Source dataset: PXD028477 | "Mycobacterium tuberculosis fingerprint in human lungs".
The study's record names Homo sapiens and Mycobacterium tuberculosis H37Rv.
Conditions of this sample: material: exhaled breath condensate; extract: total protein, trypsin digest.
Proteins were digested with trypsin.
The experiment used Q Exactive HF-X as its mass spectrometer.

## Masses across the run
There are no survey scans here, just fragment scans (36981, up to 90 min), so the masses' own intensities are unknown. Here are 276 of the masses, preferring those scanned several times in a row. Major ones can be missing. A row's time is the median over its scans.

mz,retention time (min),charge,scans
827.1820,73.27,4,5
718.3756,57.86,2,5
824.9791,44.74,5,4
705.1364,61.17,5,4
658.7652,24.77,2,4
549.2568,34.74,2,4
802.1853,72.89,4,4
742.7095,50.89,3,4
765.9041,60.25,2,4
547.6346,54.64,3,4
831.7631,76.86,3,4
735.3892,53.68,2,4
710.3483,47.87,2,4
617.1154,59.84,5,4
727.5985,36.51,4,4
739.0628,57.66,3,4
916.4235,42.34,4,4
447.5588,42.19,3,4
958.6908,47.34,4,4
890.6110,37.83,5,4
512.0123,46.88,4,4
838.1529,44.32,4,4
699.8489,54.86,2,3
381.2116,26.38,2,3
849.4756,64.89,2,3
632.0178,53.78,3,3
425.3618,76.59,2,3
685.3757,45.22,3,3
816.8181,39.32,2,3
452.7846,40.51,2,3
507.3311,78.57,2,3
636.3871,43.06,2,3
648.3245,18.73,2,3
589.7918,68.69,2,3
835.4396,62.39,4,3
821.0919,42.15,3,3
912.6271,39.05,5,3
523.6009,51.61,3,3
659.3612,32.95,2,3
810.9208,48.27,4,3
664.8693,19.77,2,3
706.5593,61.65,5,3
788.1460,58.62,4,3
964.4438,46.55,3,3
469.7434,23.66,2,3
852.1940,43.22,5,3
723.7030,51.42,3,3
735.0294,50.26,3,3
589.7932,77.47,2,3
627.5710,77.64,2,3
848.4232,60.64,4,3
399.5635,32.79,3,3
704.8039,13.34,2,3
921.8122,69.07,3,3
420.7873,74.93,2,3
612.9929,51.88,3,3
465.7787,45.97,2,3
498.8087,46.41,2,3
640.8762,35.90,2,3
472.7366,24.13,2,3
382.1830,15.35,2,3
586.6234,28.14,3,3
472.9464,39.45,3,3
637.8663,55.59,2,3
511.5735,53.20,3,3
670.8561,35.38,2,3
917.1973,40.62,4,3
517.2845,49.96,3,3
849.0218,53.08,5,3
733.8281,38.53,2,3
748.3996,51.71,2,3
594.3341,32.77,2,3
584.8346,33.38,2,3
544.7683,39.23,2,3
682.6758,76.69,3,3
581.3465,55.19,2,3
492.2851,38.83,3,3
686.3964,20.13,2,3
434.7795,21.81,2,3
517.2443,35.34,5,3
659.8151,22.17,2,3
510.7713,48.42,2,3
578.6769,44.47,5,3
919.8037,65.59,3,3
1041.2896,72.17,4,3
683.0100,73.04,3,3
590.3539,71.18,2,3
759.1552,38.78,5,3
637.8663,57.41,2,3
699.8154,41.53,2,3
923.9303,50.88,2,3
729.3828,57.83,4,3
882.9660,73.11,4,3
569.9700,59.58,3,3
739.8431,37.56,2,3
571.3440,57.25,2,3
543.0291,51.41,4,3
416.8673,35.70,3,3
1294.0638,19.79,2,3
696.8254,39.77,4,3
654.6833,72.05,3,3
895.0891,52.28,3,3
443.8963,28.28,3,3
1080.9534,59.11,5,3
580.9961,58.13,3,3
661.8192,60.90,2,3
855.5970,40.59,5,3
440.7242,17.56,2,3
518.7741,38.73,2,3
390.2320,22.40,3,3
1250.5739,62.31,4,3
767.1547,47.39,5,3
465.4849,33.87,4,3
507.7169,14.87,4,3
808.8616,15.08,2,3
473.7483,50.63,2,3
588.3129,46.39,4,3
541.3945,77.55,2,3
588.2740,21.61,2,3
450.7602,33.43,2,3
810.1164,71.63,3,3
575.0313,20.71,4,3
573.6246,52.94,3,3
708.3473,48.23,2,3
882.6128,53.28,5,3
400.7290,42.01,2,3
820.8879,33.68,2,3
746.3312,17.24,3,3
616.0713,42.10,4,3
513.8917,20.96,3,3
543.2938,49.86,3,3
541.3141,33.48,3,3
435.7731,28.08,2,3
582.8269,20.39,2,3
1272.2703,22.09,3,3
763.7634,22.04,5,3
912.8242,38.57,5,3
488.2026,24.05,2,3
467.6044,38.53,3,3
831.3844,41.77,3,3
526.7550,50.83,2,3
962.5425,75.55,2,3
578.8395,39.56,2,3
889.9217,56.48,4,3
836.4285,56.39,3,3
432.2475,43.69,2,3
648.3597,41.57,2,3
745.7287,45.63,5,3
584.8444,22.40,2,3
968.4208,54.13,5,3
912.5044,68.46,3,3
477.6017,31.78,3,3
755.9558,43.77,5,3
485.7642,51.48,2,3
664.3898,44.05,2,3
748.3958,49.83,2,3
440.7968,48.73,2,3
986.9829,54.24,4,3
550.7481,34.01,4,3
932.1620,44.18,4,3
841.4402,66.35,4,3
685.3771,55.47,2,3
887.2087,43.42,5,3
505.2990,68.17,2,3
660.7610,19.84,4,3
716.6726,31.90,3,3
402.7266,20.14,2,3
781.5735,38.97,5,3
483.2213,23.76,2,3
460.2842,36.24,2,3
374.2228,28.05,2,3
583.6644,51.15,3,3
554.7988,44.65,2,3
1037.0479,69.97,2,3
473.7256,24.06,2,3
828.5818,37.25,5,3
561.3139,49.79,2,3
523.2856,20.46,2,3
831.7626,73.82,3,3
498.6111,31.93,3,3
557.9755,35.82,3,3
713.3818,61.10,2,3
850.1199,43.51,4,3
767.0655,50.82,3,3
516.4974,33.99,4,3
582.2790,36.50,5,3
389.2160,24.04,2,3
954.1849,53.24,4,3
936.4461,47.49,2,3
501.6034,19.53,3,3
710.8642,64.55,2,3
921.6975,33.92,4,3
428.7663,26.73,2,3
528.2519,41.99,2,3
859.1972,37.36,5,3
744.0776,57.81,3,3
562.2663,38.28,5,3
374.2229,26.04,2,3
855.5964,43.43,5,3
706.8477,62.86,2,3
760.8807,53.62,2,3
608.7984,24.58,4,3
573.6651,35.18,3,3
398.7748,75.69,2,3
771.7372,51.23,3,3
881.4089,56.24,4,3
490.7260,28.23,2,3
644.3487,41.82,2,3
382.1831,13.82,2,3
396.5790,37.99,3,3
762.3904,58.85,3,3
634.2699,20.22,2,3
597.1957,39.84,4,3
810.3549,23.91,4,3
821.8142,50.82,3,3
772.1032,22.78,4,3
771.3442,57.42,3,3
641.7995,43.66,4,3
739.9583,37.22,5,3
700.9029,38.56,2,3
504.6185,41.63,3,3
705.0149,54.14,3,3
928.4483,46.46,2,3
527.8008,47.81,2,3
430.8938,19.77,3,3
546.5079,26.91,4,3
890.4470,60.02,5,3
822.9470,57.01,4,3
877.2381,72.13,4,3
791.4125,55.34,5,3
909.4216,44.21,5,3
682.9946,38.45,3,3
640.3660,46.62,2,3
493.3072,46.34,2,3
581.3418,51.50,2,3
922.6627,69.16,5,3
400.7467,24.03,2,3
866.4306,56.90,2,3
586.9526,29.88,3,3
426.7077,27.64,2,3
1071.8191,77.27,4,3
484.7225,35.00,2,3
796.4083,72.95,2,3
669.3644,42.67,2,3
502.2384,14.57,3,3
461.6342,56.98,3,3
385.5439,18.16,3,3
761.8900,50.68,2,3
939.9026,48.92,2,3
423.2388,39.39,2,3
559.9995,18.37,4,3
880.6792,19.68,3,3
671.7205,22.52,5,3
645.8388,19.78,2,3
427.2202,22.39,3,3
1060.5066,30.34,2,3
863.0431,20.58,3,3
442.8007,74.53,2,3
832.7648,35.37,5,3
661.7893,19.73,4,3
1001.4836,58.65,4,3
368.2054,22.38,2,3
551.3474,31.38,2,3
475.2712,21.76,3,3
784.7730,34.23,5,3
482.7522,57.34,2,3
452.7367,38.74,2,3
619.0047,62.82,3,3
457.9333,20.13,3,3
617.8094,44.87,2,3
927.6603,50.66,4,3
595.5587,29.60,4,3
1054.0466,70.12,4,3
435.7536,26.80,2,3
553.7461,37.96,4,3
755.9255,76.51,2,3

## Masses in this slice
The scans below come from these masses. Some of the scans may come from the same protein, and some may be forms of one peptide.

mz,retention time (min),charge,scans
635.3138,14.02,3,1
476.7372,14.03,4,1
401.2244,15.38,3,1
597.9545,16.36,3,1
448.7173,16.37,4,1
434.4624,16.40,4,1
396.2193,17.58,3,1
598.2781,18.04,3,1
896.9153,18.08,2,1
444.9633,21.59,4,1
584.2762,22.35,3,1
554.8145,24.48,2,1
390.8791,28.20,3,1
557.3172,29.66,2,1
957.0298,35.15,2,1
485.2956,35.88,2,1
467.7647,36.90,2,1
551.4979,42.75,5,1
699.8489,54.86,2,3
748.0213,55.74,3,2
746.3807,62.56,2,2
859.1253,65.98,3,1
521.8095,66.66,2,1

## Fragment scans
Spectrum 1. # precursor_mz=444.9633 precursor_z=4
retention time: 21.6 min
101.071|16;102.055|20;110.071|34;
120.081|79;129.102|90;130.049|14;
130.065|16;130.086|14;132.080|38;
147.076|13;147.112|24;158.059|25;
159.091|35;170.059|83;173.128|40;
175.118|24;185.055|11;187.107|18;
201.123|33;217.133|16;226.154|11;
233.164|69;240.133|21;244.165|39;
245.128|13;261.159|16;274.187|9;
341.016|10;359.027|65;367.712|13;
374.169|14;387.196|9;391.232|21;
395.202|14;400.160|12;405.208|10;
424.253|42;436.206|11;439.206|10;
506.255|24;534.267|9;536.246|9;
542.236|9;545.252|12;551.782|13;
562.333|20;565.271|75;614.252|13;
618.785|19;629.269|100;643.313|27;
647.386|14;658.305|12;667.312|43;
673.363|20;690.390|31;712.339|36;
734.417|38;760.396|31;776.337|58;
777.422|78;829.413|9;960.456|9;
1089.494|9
Assigned peaks: E immonium (102.055), H immonium (110.071), F immonium (120.081), W immonium (159.091), y1 (175.118), internal PFE (374.169), y3-H2O (387.196), y3 (405.208), y4 (506.255), y8-H2O++ (536.246), y8++ (545.252), y9++ (618.785), y5 (643.313), y10-H2O++ (658.305), y10++ (667.312), y6 (829.413), y7 (960.456), y8 (1089.494)
Putative peptide: WEKPFEMK(cm)HTTER
Posterior probability: 0.75

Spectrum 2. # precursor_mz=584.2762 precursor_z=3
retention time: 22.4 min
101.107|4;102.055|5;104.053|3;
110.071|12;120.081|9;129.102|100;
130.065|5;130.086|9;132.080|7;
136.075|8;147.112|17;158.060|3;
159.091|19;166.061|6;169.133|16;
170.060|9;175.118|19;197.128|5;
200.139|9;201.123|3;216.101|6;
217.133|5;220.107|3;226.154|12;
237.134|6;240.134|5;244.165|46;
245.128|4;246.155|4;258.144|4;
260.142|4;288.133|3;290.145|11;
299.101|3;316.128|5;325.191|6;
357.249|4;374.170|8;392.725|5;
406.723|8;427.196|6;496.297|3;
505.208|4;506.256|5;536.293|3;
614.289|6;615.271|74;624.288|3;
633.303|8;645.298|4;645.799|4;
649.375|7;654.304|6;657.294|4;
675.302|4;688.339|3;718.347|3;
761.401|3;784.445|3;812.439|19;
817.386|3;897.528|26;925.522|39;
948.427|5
Assigned peaks: none made
Putative peptide: unidentified

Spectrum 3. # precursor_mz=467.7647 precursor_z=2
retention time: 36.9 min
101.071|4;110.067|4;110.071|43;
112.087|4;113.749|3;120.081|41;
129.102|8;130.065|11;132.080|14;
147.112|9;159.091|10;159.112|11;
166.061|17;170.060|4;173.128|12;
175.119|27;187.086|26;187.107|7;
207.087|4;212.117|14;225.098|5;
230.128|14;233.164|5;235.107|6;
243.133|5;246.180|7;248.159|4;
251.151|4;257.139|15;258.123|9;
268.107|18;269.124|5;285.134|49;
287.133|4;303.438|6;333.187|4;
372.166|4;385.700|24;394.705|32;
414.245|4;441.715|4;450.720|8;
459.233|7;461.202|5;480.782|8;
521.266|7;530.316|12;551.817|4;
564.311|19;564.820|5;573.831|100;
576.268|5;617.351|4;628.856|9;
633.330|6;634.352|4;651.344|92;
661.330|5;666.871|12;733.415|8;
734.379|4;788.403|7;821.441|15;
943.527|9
Assigned peaks: none made
Putative peptide: unassigned

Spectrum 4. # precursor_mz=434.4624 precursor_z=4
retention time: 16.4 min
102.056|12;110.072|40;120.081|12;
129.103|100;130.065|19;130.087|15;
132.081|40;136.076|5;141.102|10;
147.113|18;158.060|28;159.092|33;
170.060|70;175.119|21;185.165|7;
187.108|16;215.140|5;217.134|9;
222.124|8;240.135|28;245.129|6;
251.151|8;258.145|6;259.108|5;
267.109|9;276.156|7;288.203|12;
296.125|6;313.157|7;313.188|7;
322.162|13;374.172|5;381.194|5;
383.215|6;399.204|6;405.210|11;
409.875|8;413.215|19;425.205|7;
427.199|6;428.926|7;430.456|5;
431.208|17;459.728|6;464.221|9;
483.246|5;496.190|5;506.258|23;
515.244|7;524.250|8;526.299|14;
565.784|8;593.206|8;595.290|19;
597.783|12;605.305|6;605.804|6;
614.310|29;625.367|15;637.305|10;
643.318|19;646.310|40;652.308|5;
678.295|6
Assigned peaks: E immonium (102.056), H immonium (110.072), F immonium (120.081), W immonium (159.092), y1 (175.119), y5-H2O++ (313.157), y5++ (322.162), internal PFE (374.172), y3 (405.210), b3-NH3 (427.199), y10+++ (431.208), y7++ (459.728), y4 (506.258), y8-H2O++ (515.244), y8++ (524.250), y9-CH4SO++ (565.784), y9++ (597.783), y10-CH4SO++ (614.310), y10-H2O++ (637.305), y5 (643.318), y10++ (646.310)
Putative peptide: WEKPFEM(ox)KHTTER
Posterior probability: 0.99

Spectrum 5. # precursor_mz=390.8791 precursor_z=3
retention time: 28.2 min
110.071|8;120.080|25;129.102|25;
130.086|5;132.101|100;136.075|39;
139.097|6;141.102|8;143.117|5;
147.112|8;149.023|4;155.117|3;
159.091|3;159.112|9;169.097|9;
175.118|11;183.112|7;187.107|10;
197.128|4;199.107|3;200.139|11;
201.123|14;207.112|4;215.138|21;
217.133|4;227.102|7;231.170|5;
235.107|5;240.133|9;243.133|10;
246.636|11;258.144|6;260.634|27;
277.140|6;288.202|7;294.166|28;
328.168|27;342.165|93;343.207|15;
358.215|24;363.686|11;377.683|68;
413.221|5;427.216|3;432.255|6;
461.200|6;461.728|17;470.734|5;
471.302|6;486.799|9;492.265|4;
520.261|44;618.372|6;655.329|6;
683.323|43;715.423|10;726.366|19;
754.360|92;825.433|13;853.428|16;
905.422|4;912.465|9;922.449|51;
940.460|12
Assigned peaks: H immonium (110.071), y1 (132.101), Y immonium (136.075), b3-H2O++ (187.107), internal PE-CO (199.107), internal YA-CO (207.112), internal PE (227.102), y2 (231.170), internal YA (235.107), internal AVS-H2O (240.133), internal AVS (258.144), b4++ (260.634), b2-NH3 (277.140), b2 (294.166), b5++ (342.165), b6++ (377.683), b7++ (427.216), internal PEYA (461.200), b8-H2O++ (461.728), b8++ (470.734), a4 (492.265), b4 (520.261), a5 (655.329), b5 (683.323), a6 (726.366), b6 (754.360), a7 (825.433), b7 (853.428), a8 (912.465), b8-H2O (922.449), b8 (940.460)
Putative peptide: RHPEYAVSVL
Posterior probability: 0.99

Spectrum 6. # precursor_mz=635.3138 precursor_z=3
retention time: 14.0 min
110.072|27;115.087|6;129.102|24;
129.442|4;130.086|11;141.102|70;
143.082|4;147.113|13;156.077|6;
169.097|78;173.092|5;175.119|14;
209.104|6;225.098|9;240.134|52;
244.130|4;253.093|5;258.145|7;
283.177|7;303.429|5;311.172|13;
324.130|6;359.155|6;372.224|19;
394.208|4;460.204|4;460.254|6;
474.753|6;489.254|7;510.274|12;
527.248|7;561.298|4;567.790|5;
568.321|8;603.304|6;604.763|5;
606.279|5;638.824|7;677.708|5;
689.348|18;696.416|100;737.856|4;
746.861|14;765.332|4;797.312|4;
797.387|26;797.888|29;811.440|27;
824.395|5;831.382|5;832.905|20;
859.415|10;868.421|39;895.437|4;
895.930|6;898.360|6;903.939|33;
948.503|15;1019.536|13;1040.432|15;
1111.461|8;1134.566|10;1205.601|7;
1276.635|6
Assigned peaks: H immonium (110.072), internal AA-CO (115.087), y1-H2O (129.102), y1-NH3 (130.086), a2 (141.102), internal AA (143.082), y1 (147.113), b2 (169.097), internal AT (173.092), internal AH (209.104), internal HD-CO (225.098), b3 (240.134), internal AAT (244.130), internal HD (253.093), y3-NH3 (258.145), a4 (283.177), b4 (311.172), internal DAH (324.130), internal AATD (359.155), y4 (372.224), b5-H2O (394.208), y9++ (474.753), y10++ (510.274), b6 (527.248), y11++ (567.790), y12++ (603.304), b13++ (604.763), y13++ (638.824), y14++ (689.348), y7 (696.416), y15-H2O++ (737.856), y15++ (746.861), y16++ (797.387), y16++ 13C (797.888), y8 (811.440), y17-NH3++ (824.395), y17++ (832.905), y18-H2O++ (859.415), y18++ (868.421), y19-NH3++ (895.437), y19++ (903.939), y9 (948.503), y10 (1019.536), y11 (1134.566), y12 (1205.601), y13 (1276.635)
Putative peptide: PAAATDTAADAHDPARPGAK
Posterior probability: 0.99

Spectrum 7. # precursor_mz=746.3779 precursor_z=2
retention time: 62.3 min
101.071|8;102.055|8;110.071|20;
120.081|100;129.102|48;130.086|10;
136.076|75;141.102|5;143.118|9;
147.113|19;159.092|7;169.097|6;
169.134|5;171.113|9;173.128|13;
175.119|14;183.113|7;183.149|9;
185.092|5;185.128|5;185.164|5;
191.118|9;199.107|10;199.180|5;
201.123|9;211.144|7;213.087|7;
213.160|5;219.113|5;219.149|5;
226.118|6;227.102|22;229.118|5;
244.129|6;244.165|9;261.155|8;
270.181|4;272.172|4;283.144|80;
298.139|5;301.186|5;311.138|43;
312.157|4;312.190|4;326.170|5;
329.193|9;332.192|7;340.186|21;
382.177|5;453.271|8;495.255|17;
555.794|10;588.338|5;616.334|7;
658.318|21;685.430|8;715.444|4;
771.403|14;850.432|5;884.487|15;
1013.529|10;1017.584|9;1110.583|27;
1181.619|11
Assigned peaks: E immonium (102.055), F immonium (120.081), y1-H2O (129.102), y1-NH3 (130.086), Y immonium (136.076), internal AP-CO (141.102), y1 (147.113), internal AP (169.097), internal PE-CO (199.107), internal PE (227.102), y2-NH3 (244.129), y2 (261.155), a2 (283.144), internal APE (298.139), b2 (311.138), y3 (332.192), internal PEL (340.186), b3 (382.177), internal PELL (453.271), y4 (495.255), y9++ (555.794), internal PELLY (616.334), y5 (658.318), y6 (771.403), y7 (884.487), y8 (1013.529), y9 (1110.583), y10 (1181.619)
Putative peptide: FYAPELLYYANK
Posterior probability: 0.99

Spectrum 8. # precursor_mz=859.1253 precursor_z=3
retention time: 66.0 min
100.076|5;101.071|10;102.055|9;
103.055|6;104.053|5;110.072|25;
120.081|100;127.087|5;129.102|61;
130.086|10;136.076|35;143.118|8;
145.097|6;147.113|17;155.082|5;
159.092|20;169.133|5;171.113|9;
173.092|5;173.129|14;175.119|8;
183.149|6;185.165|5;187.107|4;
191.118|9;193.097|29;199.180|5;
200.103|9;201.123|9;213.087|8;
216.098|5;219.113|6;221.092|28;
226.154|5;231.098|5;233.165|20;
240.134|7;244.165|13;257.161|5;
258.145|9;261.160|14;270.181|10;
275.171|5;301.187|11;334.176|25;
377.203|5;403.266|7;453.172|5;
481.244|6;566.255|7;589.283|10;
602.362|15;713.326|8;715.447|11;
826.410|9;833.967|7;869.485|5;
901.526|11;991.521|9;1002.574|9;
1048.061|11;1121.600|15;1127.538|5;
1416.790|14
Assigned peaks: Q immonium (101.071), E immonium (102.055), H immonium (110.072), F immonium (120.081), y1-H2O (129.102), y1-NH3 (130.086), Y immonium (136.076), y1 (147.113), W immonium (159.092), a2 (193.097), internal AQ (200.103), internal TE-H2O (213.087), b2 (221.092), internal TE (231.098), internal IF-CO (233.165), y2-H2O (257.161), y2-NH3 (258.145), internal IF (261.160), y2 (275.171), b3 (334.176), y3 (403.266), internal DEAH (453.172), b4 (481.244), y5 (602.362), y6 (715.447), y14++ (833.967), y15++ (869.485), y7 (901.526), y17++ (991.521), y8 (1002.574), y18++ (1048.061), y19++ (1121.600), y12 (1416.790)
Putative peptide: GYIFIDEAHITEALTWLAQKQK
Posterior probability: 0.99

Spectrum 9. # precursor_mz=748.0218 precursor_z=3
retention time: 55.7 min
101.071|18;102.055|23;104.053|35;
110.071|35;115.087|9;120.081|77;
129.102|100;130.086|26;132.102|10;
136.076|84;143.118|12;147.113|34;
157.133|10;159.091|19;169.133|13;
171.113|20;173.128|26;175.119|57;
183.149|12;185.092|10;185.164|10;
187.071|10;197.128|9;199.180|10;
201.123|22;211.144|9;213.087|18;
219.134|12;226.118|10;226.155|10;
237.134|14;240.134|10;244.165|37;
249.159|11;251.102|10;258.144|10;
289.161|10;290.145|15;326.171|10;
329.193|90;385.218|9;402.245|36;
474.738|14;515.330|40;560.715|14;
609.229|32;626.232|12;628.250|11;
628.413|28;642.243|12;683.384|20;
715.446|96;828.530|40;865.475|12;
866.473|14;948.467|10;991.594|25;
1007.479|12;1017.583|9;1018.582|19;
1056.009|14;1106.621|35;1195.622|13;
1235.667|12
Assigned peaks: a1 (102.055), M immonium (104.053), Y immonium (136.076), y1 (175.119), y2 (289.161), y3-NH3 (385.218), y3 (402.245), y4 (515.330), b10++ (626.232), y5 (628.413), y6 (715.446), y7 (828.530), y8 (991.594), y9 (1106.621), y10 (1235.667)
Putative peptide: ESERM(ox)PC(cam)TEDYLSLILNR
Posterior probability: 0.90
Runners-up: ESERMP(ox)C(cam)TEDYLSLILNR - 0.05
The peaks do not settle the modification site.

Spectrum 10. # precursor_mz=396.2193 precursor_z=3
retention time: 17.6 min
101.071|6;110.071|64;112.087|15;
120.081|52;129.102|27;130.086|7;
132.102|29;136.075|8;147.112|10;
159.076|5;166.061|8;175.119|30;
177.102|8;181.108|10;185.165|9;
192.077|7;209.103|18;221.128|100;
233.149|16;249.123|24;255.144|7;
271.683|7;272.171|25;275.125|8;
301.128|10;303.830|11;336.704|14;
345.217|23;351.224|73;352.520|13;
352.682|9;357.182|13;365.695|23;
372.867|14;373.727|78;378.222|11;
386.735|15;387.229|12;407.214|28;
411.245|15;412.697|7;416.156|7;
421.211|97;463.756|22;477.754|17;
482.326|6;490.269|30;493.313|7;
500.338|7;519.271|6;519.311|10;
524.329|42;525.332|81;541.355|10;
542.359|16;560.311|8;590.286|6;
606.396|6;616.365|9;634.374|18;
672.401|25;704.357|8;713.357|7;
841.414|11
Assigned peaks: Q immonium (101.071), H immonium (110.071), R-NH3 immonium (112.087), y1 (132.102), y2 (233.149), b2 (275.125), b6++ (357.182), b7-NH3++ (412.697), b7++ (421.211), b8++ (477.754), b9-H2O++ (519.271), b6 (713.357), b7 (841.414)
Putative peptide: HHRPGQQITL
Posterior probability: 0.98

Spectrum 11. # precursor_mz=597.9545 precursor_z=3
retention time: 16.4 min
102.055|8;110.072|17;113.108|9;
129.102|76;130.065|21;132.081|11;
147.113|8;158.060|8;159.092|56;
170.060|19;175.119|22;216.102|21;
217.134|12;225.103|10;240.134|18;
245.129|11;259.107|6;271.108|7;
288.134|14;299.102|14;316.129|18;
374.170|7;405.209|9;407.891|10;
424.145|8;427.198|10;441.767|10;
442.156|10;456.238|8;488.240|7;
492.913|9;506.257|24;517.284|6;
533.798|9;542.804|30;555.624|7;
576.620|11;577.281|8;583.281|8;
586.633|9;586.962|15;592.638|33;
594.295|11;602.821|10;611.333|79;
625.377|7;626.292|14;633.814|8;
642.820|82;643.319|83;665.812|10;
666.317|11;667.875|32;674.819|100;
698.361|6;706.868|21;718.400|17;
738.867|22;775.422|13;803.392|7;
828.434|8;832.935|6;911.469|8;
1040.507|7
Compared with scan 4, this peptide measures about 57.02 Da heavier. Recurring here: scan 4's y1, y3, y4 and y5. Moved by the same mass, divided by the ion's charge: scan 4's y7++ to 488.240, y9++ to 626.292, y10++ to 674.819.
Assigned peaks: E immonium (102.055), H immonium (110.072), W immonium (159.092), y1 (175.119), a2 (288.134), b2 (316.129), internal PFE (374.170), y3 (405.209), b3-NH3 (427.198), y7-CH4SO++ (456.238), y7++ (488.240), y11+++ (492.913), y4 (506.257), precursor-CH4SO+++ (576.620), y9-CH4SO++ (594.295), y9++ (626.292), y10-CH4SO++ (642.820), y5 (643.319), y10-H2O++ (665.812), y10-H2O++ 13C (666.317), y10++ (674.819), y11-CH4SO++ (706.868), y11++ (738.867), y12++ (803.392), y6 (828.434), y7-CH4SO (911.469), y8-CH4SO (1040.507)
Putative peptide: WEKPFEM(ox)K(cam)HTTER
Posterior probability: 0.90

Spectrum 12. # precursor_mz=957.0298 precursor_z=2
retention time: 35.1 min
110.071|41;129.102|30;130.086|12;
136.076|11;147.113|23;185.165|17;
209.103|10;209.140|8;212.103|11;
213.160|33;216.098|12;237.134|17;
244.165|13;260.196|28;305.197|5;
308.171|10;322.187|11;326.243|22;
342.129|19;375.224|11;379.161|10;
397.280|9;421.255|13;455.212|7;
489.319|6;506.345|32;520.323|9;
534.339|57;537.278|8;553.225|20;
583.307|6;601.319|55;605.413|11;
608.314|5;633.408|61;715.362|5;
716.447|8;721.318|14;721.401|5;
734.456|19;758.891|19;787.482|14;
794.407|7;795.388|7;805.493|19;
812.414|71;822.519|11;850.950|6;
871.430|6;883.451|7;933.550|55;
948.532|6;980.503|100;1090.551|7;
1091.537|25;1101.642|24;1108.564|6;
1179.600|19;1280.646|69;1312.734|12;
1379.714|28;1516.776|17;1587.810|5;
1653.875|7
Assigned peaks: H immonium (110.071), y1-H2O (129.102), y1-NH3 (130.086), y1 (147.113), a2 (185.165), internal AH (209.103), internal HV-CO (209.140), internal PN (212.103), b2 (213.160), internal HV (237.134), y2 (260.196), internal AHV (308.171), internal LAH (322.187), b3 (326.243), internal PED (342.129), y3 (375.224), b4 (397.280), internal LAHV (421.255), internal PEDL (455.212), a5 (506.345), b5 (534.339), internal PNPED (553.225), y5-H2O (583.307), y5 (601.319), a6 (605.413), b6 (633.408), y6 (715.362), b7-H2O (716.447), b7 (734.456), y14++ (758.891), b8-H2O (787.482), y15++ (794.407), y7-NH3 (795.388), b8 (805.493), y7 (812.414), y16++ (850.950), y8 (883.451), b9 (933.550), y9 (980.503), y10-H2O (1090.551), y10-NH3 (1091.537), b11 (1101.642), y10 (1108.564), y11 (1179.600), y12 (1280.646), b13 (1312.734), y13 (1379.714), y14 (1516.776), y15 (1587.810)
Putative peptide: VILAHVTAQPAPNPEDLK
Posterior probability: 0.99

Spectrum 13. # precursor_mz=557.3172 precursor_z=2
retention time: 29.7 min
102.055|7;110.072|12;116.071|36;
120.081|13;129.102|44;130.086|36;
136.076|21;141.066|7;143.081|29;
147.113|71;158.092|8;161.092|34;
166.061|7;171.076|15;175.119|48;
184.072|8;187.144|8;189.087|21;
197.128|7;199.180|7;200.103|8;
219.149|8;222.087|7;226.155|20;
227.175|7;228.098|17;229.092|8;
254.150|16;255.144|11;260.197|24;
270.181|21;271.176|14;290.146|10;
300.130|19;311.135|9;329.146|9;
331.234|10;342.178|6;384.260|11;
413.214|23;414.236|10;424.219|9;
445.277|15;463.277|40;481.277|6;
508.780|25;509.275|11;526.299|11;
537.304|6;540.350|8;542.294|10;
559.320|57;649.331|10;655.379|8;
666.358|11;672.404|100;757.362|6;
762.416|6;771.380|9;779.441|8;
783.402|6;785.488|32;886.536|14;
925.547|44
Assigned peaks: y1-H2O (129.102), y1-NH3 (130.086), internal GT(-h2o) (141.066), y1 (147.113), a2 (161.092), b2-H2O (171.076), b2 (189.087), internal T(-h2o)L (197.128), internal LL-CO (199.180), internal LL (227.175), b3-H2O (228.098), internal NN (229.092), internal GT(-h2o)L (254.150), y2 (260.197), internal NNA (300.130), b4-H2O (311.135), b4 (329.146), y3 (331.234), internal LNN (342.178), internal LNNA (413.214), b5-H2O (424.219), y4 (445.277), y9++ (463.277), b6-H2O (537.304), y5-NH3 (542.294), y5 (559.320), y6-NH3 (655.379), y6 (672.404), b8 (783.402), y7 (785.488), y9 (925.547)
Putative peptide: STGT(-h2o)LLNNAIK
Posterior probability: 0.80

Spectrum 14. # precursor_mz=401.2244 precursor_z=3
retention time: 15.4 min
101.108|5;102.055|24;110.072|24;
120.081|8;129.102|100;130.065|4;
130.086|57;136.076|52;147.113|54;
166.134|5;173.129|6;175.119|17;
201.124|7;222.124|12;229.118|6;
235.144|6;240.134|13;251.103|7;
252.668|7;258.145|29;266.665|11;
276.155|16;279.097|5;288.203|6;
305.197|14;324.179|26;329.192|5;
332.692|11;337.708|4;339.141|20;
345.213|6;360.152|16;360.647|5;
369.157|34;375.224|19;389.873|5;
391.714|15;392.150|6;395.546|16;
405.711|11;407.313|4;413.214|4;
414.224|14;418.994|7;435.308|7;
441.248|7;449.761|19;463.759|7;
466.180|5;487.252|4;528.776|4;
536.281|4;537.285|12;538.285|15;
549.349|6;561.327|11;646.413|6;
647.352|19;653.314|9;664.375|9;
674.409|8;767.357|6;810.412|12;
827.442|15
Assigned peaks: K immonium (101.108), H immonium (110.072), y1-H2O (129.102), y1-NH3 (130.086), Y immonium (136.076), y1 (147.113), internal LD-CO (201.124), internal LD (229.118), b6-NH3++ (324.179), b6++ (332.692), b3 (339.141), y3 (375.224), precursor-NH3+++ (395.546), b7-NH3++ (405.711), b7++ (414.224), y4 (538.285), b6-NH3 (647.352), b6 (664.375), b7-NH3 (810.412), b7 (827.442)
Putative peptide: SNHVLIYLDK
Posterior probability: 0.98

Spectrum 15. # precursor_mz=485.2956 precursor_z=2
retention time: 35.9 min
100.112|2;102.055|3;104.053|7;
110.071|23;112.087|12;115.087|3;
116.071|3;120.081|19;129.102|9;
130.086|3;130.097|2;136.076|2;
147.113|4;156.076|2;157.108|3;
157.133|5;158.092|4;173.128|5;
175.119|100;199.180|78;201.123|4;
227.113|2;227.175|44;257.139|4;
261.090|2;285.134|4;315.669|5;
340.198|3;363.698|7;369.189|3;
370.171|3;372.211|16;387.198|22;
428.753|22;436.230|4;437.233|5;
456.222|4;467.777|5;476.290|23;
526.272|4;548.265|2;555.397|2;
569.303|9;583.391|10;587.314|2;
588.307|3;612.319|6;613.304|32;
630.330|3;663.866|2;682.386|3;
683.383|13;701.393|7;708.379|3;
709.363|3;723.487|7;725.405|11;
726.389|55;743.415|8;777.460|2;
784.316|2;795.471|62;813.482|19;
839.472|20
Assigned peaks: R-NH3 immonium (112.087), y1-H2O (157.108), y1-NH3 (158.092), internal LS-CO (173.128), y1 (175.119), a2 (199.180), internal LS (201.123), b2 (227.175), y5++ (315.669), y6-NH3++ (363.698), y3-H2O (369.189), y3-NH3 (370.171), y6++ (372.211), y3 (387.198), y7++ (428.753), internal SRPD (456.222), precursor-H2O++ (476.290), y4-NH3 (526.272), a5 (555.397), b5 (583.391), y5-H2O (612.319), y5-NH3 (613.304), y5 (630.330), y6-H2O (725.405), y6-NH3 (726.389), y6 (743.415), b7-H2O (777.460), b7 (795.471), y7-NH3 (839.472)
Putative peptide: LLLSRPDR
Posterior probability: 0.98

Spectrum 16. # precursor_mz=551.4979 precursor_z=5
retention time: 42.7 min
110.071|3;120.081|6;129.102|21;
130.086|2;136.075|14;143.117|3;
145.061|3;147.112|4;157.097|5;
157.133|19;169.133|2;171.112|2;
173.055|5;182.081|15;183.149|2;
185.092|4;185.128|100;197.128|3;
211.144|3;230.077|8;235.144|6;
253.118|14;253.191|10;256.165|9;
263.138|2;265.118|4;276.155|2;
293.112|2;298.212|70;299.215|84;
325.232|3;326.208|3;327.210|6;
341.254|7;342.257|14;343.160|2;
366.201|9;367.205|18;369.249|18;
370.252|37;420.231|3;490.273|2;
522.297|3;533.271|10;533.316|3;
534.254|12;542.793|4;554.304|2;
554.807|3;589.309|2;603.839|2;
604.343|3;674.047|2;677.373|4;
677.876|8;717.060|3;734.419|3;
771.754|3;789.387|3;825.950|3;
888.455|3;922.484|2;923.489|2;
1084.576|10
Assigned peaks: H immonium (110.071), F immonium (120.081), y1-H2O (129.102), y1-NH3 (130.086), Y immonium (136.075), a2 (145.061), y1 (147.112), b2 (173.055), b3 (230.077), b4 (343.160), y10++ (542.793), y5 (589.309), y19+++ (674.047), y20+++ (717.060), y7 (789.387), y15++ (825.950), y8 (888.455), y10 (1084.576)
Putative peptide: DGGLVYEAGLKPNNLKPVVAEFHGTK
Posterior probability: 0.90

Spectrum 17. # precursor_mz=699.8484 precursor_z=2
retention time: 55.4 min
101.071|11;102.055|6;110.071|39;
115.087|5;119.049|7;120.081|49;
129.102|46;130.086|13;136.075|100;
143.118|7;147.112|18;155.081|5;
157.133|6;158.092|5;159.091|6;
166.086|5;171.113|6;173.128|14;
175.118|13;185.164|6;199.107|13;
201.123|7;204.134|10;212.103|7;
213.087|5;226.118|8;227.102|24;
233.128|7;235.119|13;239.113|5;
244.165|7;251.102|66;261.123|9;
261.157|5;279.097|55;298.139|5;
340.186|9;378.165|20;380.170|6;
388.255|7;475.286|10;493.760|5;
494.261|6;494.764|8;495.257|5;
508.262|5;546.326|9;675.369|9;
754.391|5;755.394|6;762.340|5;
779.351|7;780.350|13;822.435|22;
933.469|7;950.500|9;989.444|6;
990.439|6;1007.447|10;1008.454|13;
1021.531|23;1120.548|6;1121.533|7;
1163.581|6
Assigned peaks: Q immonium (101.071), E immonium (102.055), F immonium (120.081), y1-H2O (129.102), y1-NH3 (130.086), Y immonium (136.075), internal VA-CO (143.118), y1 (147.112), internal VA (171.113), y2 (204.134), a2 (251.102), b2 (279.097), b3 (378.165), y4 (388.255), y5 (475.286), y6 (546.326), y7 (675.369), y8 (822.435), y9-NH3 (933.469), y9 (950.500), y10 (1021.531)
Putative peptide: DYVAQFEASALGK
Posterior probability: 0.99

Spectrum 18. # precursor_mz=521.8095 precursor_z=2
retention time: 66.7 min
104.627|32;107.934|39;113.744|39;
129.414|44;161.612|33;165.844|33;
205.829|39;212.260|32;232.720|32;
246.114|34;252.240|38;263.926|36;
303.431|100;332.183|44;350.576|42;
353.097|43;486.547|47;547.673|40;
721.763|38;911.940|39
Assigned peaks: none made
Putative peptide: none found

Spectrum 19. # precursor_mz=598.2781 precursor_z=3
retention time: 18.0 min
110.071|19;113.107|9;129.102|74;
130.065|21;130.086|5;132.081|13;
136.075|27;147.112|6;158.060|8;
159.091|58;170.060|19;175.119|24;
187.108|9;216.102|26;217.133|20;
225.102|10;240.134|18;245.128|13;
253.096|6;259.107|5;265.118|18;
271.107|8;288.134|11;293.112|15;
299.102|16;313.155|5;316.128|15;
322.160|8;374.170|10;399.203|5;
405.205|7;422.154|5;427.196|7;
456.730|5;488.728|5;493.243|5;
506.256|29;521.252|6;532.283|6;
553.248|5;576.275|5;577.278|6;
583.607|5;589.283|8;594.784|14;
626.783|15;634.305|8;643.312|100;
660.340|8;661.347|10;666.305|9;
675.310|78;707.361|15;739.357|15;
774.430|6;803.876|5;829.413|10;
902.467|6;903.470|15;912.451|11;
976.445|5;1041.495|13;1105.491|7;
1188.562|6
Against scan 11, this peptide measures about 0.97 Da heavier. Shared peaks include scan 11's b2, y1, y3, y4 and y5. Moved by the same mass, divided by the ion's charge: scan 11's y6 to 829.413, y7++ to 488.728, y9++ to 626.783, y10++ to 675.310, y11++ to 739.357.
Assigned peaks: H immonium (110.071), W immonium (159.091), y1 (175.119), internal PF-CO (217.133), internal PF (245.128), a2 (288.134), y5-H2O++ (313.155), b2 (316.128), y5++ (322.160), internal PFE (374.170), y3 (405.205), b3-NH3 (427.196), y7-CH4SO++ (456.730), y7++ (488.728), y11+++ (493.243), y4 (506.256), y8-CH4SO++ (521.252), y8++ (553.248), y9-CH4SO++ (594.784), y9++ (626.783), y5 (643.312), y10-H2O++ (666.305), y10++ (675.310), y11-CH4SO++ (707.361), y11++ (739.357), y12++ (803.876), y6 (829.413), y7-CH4SO (912.451), y7 (976.445), y8-CH4SO (1041.495), y8 (1105.491), y9-CH4SO (1188.562)
Putative peptide: WEKPFEM(ox)K(cm)HTTER
Posterior probability: 0.75

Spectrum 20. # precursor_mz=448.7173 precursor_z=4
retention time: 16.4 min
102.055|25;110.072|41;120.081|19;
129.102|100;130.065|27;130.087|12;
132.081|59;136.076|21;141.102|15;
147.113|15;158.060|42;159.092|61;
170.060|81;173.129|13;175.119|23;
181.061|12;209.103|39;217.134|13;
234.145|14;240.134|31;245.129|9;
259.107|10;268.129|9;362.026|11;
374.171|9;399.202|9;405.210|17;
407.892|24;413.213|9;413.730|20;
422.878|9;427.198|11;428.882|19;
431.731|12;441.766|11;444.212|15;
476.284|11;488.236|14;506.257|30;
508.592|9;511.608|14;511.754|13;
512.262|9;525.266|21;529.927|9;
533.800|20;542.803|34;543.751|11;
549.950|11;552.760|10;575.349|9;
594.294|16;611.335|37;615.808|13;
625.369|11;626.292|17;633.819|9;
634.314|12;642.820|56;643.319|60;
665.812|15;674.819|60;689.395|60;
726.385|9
Same neutral mass as scan 11, in a different charge state and at about the same time. The peaks in common include scan 11's y1, y3, y4, y5, y7++, y9++ and y10++.
Assigned peaks: E immonium (102.055), H immonium (110.072), F immonium (120.081), W immonium (159.092), y1 (175.119), internal PFE (374.171), y3 (405.210), b3-NH3 (427.198), precursor-H2O++++ (444.212), y7++ (488.236), y4 (506.257), y8-H2O++ (543.751), y8++ (552.760), y9-CH4SO++ (594.294), y9++ (626.292), y10-CH4SO++ (642.820), y5 (643.319), y10-H2O++ (665.812), y10++ (674.819)
Putative peptide: WEKPFEM(ox)K(cam)HTTER
Posterior probability: 0.85

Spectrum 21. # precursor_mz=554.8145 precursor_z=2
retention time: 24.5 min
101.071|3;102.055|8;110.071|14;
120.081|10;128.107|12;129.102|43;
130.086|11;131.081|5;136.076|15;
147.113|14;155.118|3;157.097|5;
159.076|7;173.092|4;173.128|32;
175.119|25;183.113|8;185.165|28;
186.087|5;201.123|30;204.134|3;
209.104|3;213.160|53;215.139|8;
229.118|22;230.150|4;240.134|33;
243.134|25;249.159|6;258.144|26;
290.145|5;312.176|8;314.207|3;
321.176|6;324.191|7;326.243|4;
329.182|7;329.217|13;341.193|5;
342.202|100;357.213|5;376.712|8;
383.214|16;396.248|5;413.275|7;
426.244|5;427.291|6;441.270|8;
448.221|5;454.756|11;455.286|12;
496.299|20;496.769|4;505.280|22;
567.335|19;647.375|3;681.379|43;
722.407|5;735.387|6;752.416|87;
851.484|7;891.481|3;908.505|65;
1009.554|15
Assigned peaks: H immonium (110.071), internal GV-CO (129.102), internal TG-CO (131.081), internal GV (157.097), internal TG (159.076), a2 (173.128), y1 (175.119), b2-H2O (183.113), internal AN (186.087), b2 (201.123), internal AH (209.104), a3 (230.150), b3-H2O (240.134), b3 (258.144), y2 (312.176), internal TGVA (329.182), a4 (329.217), y6++ (341.193), b4 (357.213), y7++ (376.712), y3 (383.214), y8++ (426.244), y9++ (454.756), y4 (496.299), y10-NH3++ (496.769), y10++ (505.280), y5 (567.335), y6 (681.379), y7-NH3 (735.387), y7 (752.416), y8 (851.484), y9-NH3 (891.481), y9 (908.505), y10 (1009.554)
Putative peptide: VTGVANALAHR
Posterior probability: 0.99

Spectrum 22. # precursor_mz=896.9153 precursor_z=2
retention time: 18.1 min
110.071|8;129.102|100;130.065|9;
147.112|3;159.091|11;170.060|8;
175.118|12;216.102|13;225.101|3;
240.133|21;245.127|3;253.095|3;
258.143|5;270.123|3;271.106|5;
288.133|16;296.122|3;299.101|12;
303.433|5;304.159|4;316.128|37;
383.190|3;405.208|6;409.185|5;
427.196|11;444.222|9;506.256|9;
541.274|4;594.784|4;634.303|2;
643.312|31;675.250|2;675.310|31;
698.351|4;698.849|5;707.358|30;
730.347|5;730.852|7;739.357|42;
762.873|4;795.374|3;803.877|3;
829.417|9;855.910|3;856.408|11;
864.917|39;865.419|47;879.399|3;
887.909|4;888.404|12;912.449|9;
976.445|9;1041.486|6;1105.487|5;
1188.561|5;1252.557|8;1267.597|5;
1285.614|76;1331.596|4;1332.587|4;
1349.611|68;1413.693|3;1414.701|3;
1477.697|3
Relative to scan 11, this peptide measures about 0.97 Da heavier. The peaks in common include that scan's b2, y1, y3, y4 and y5. Moved by the same mass, divided by the ion's charge: scan 11's y6 to 829.417, y10++ to 675.310, y11++ to 739.357, y12++ to 803.877.
Assigned peaks: H immonium (110.071), W immonium (159.091), y1 (175.118), internal EK-H2O (240.133), internal PF (245.127), internal EK (258.143), a2 (288.133), y2 (304.159), b2 (316.128), y3 (405.208), b3-NH3 (427.196), b3 (444.222), y4 (506.256), b4 (541.274), y5 (643.312), y10++ (675.310), y11-CH4SO++ (707.358), y11-H2O++ (730.347), y11-H2O++ 13C (730.852), y11++ (739.357), y12++ (803.877), y6 (829.417), precursor-CH4SO++ (864.917), precursor-CH4SO++ 13C (865.419), precursor-H2O++ (887.909), precursor-NH3++ (888.404), y7-CH4SO (912.449), y7 (976.445), y8-CH4SO (1041.486), y8 (1105.487), y9-CH4SO (1188.561), y9 (1252.557), y10-CH4SO (1285.614), y10-H2O (1331.596), y10-NH3 (1332.587), y10 (1349.611), y11 (1477.697)
Putative peptide: WEKPFEM(ox)K(cm)HTTER
Posterior probability: 0.75

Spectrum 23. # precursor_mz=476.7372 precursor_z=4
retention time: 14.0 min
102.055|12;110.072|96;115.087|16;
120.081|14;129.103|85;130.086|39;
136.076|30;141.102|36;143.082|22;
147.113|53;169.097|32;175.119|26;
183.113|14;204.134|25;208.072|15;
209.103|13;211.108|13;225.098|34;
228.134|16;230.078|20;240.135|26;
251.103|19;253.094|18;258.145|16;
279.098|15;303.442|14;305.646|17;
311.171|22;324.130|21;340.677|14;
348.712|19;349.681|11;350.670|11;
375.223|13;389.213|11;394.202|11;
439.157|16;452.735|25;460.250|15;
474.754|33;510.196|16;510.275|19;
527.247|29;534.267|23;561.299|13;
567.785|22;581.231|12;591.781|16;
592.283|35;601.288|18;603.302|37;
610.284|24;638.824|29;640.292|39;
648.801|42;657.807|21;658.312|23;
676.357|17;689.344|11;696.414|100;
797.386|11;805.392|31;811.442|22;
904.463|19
Same neutral mass as scan 6, at another charge and at about the same time. Recurring here: scan 6's y8, y9++, y10++, y11++, y12++, y13++, y14++ and y16++.
Assigned peaks: H immonium (110.072), internal AA-CO (115.087), y1-H2O (129.103), y1-NH3 (130.086), a2 (141.102), internal AA (143.082), y1 (147.113), b2 (169.097), internal AH (209.103), internal HD-CO (225.098), b3 (240.135), internal HD (253.094), y3-NH3 (258.145), b4 (311.171), internal DAH (324.130), y7++ (348.712), internal DAHD (439.157), y9++ (474.754), y10++ (510.275), b6 (527.247), y11++ (567.785), y12++ (603.302), b7-H2O (610.284), y13++ (638.824), y14++ (689.344), y7 (696.414), y16++ (797.386), y8 (811.442)
Putative peptide: PAAATDTAADAHDPARPGAK
Posterior probability: 0.99

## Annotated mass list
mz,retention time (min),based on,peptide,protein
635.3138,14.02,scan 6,PAAATDTAADAHDPARPGAK,-
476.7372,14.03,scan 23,PAAATDTAADAHDPARPGAK,-
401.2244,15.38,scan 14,SNHVLIYLDK,A2M
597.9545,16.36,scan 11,WEKPFEM(ox)K(cam)HTTER,-
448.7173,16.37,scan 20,WEKPFEM(ox)K(cam)HTTER,-
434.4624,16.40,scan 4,WEKPFEM(ox)KHTTER,-
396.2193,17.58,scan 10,HHRPGQQITL,-
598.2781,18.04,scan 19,WEKPFEM(ox)K(cm)HTTER (uncertain),-
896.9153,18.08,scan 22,WEKPFEM(ox)K(cm)HTTER (uncertain),-
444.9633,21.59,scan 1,WEKPFEMK(cm)HTTER (uncertain),-
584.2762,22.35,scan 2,unknown,-
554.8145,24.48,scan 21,VTGVANALAHR,-
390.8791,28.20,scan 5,RHPEYAVSVL,-
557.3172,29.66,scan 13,STGT(-h2o)LLNNAIK (uncertain),-
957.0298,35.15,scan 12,VILAHVTAQPAPNPEDLK,-
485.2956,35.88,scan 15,LLLSRPDR,-
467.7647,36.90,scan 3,unknown,-
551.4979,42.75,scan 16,DGGLVYEAGLKPNNLKPVVAEFHGTK,-
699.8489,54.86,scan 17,DYVAQFEASALGK,-
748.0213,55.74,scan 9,ESERM(ox)PC(cam)TEDYLSLILNR (site uncertain),-
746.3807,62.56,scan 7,FYAPELLYYANK,-
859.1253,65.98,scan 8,GYIFIDEAHITEALTWLAQKQK,-
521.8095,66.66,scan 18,unknown,-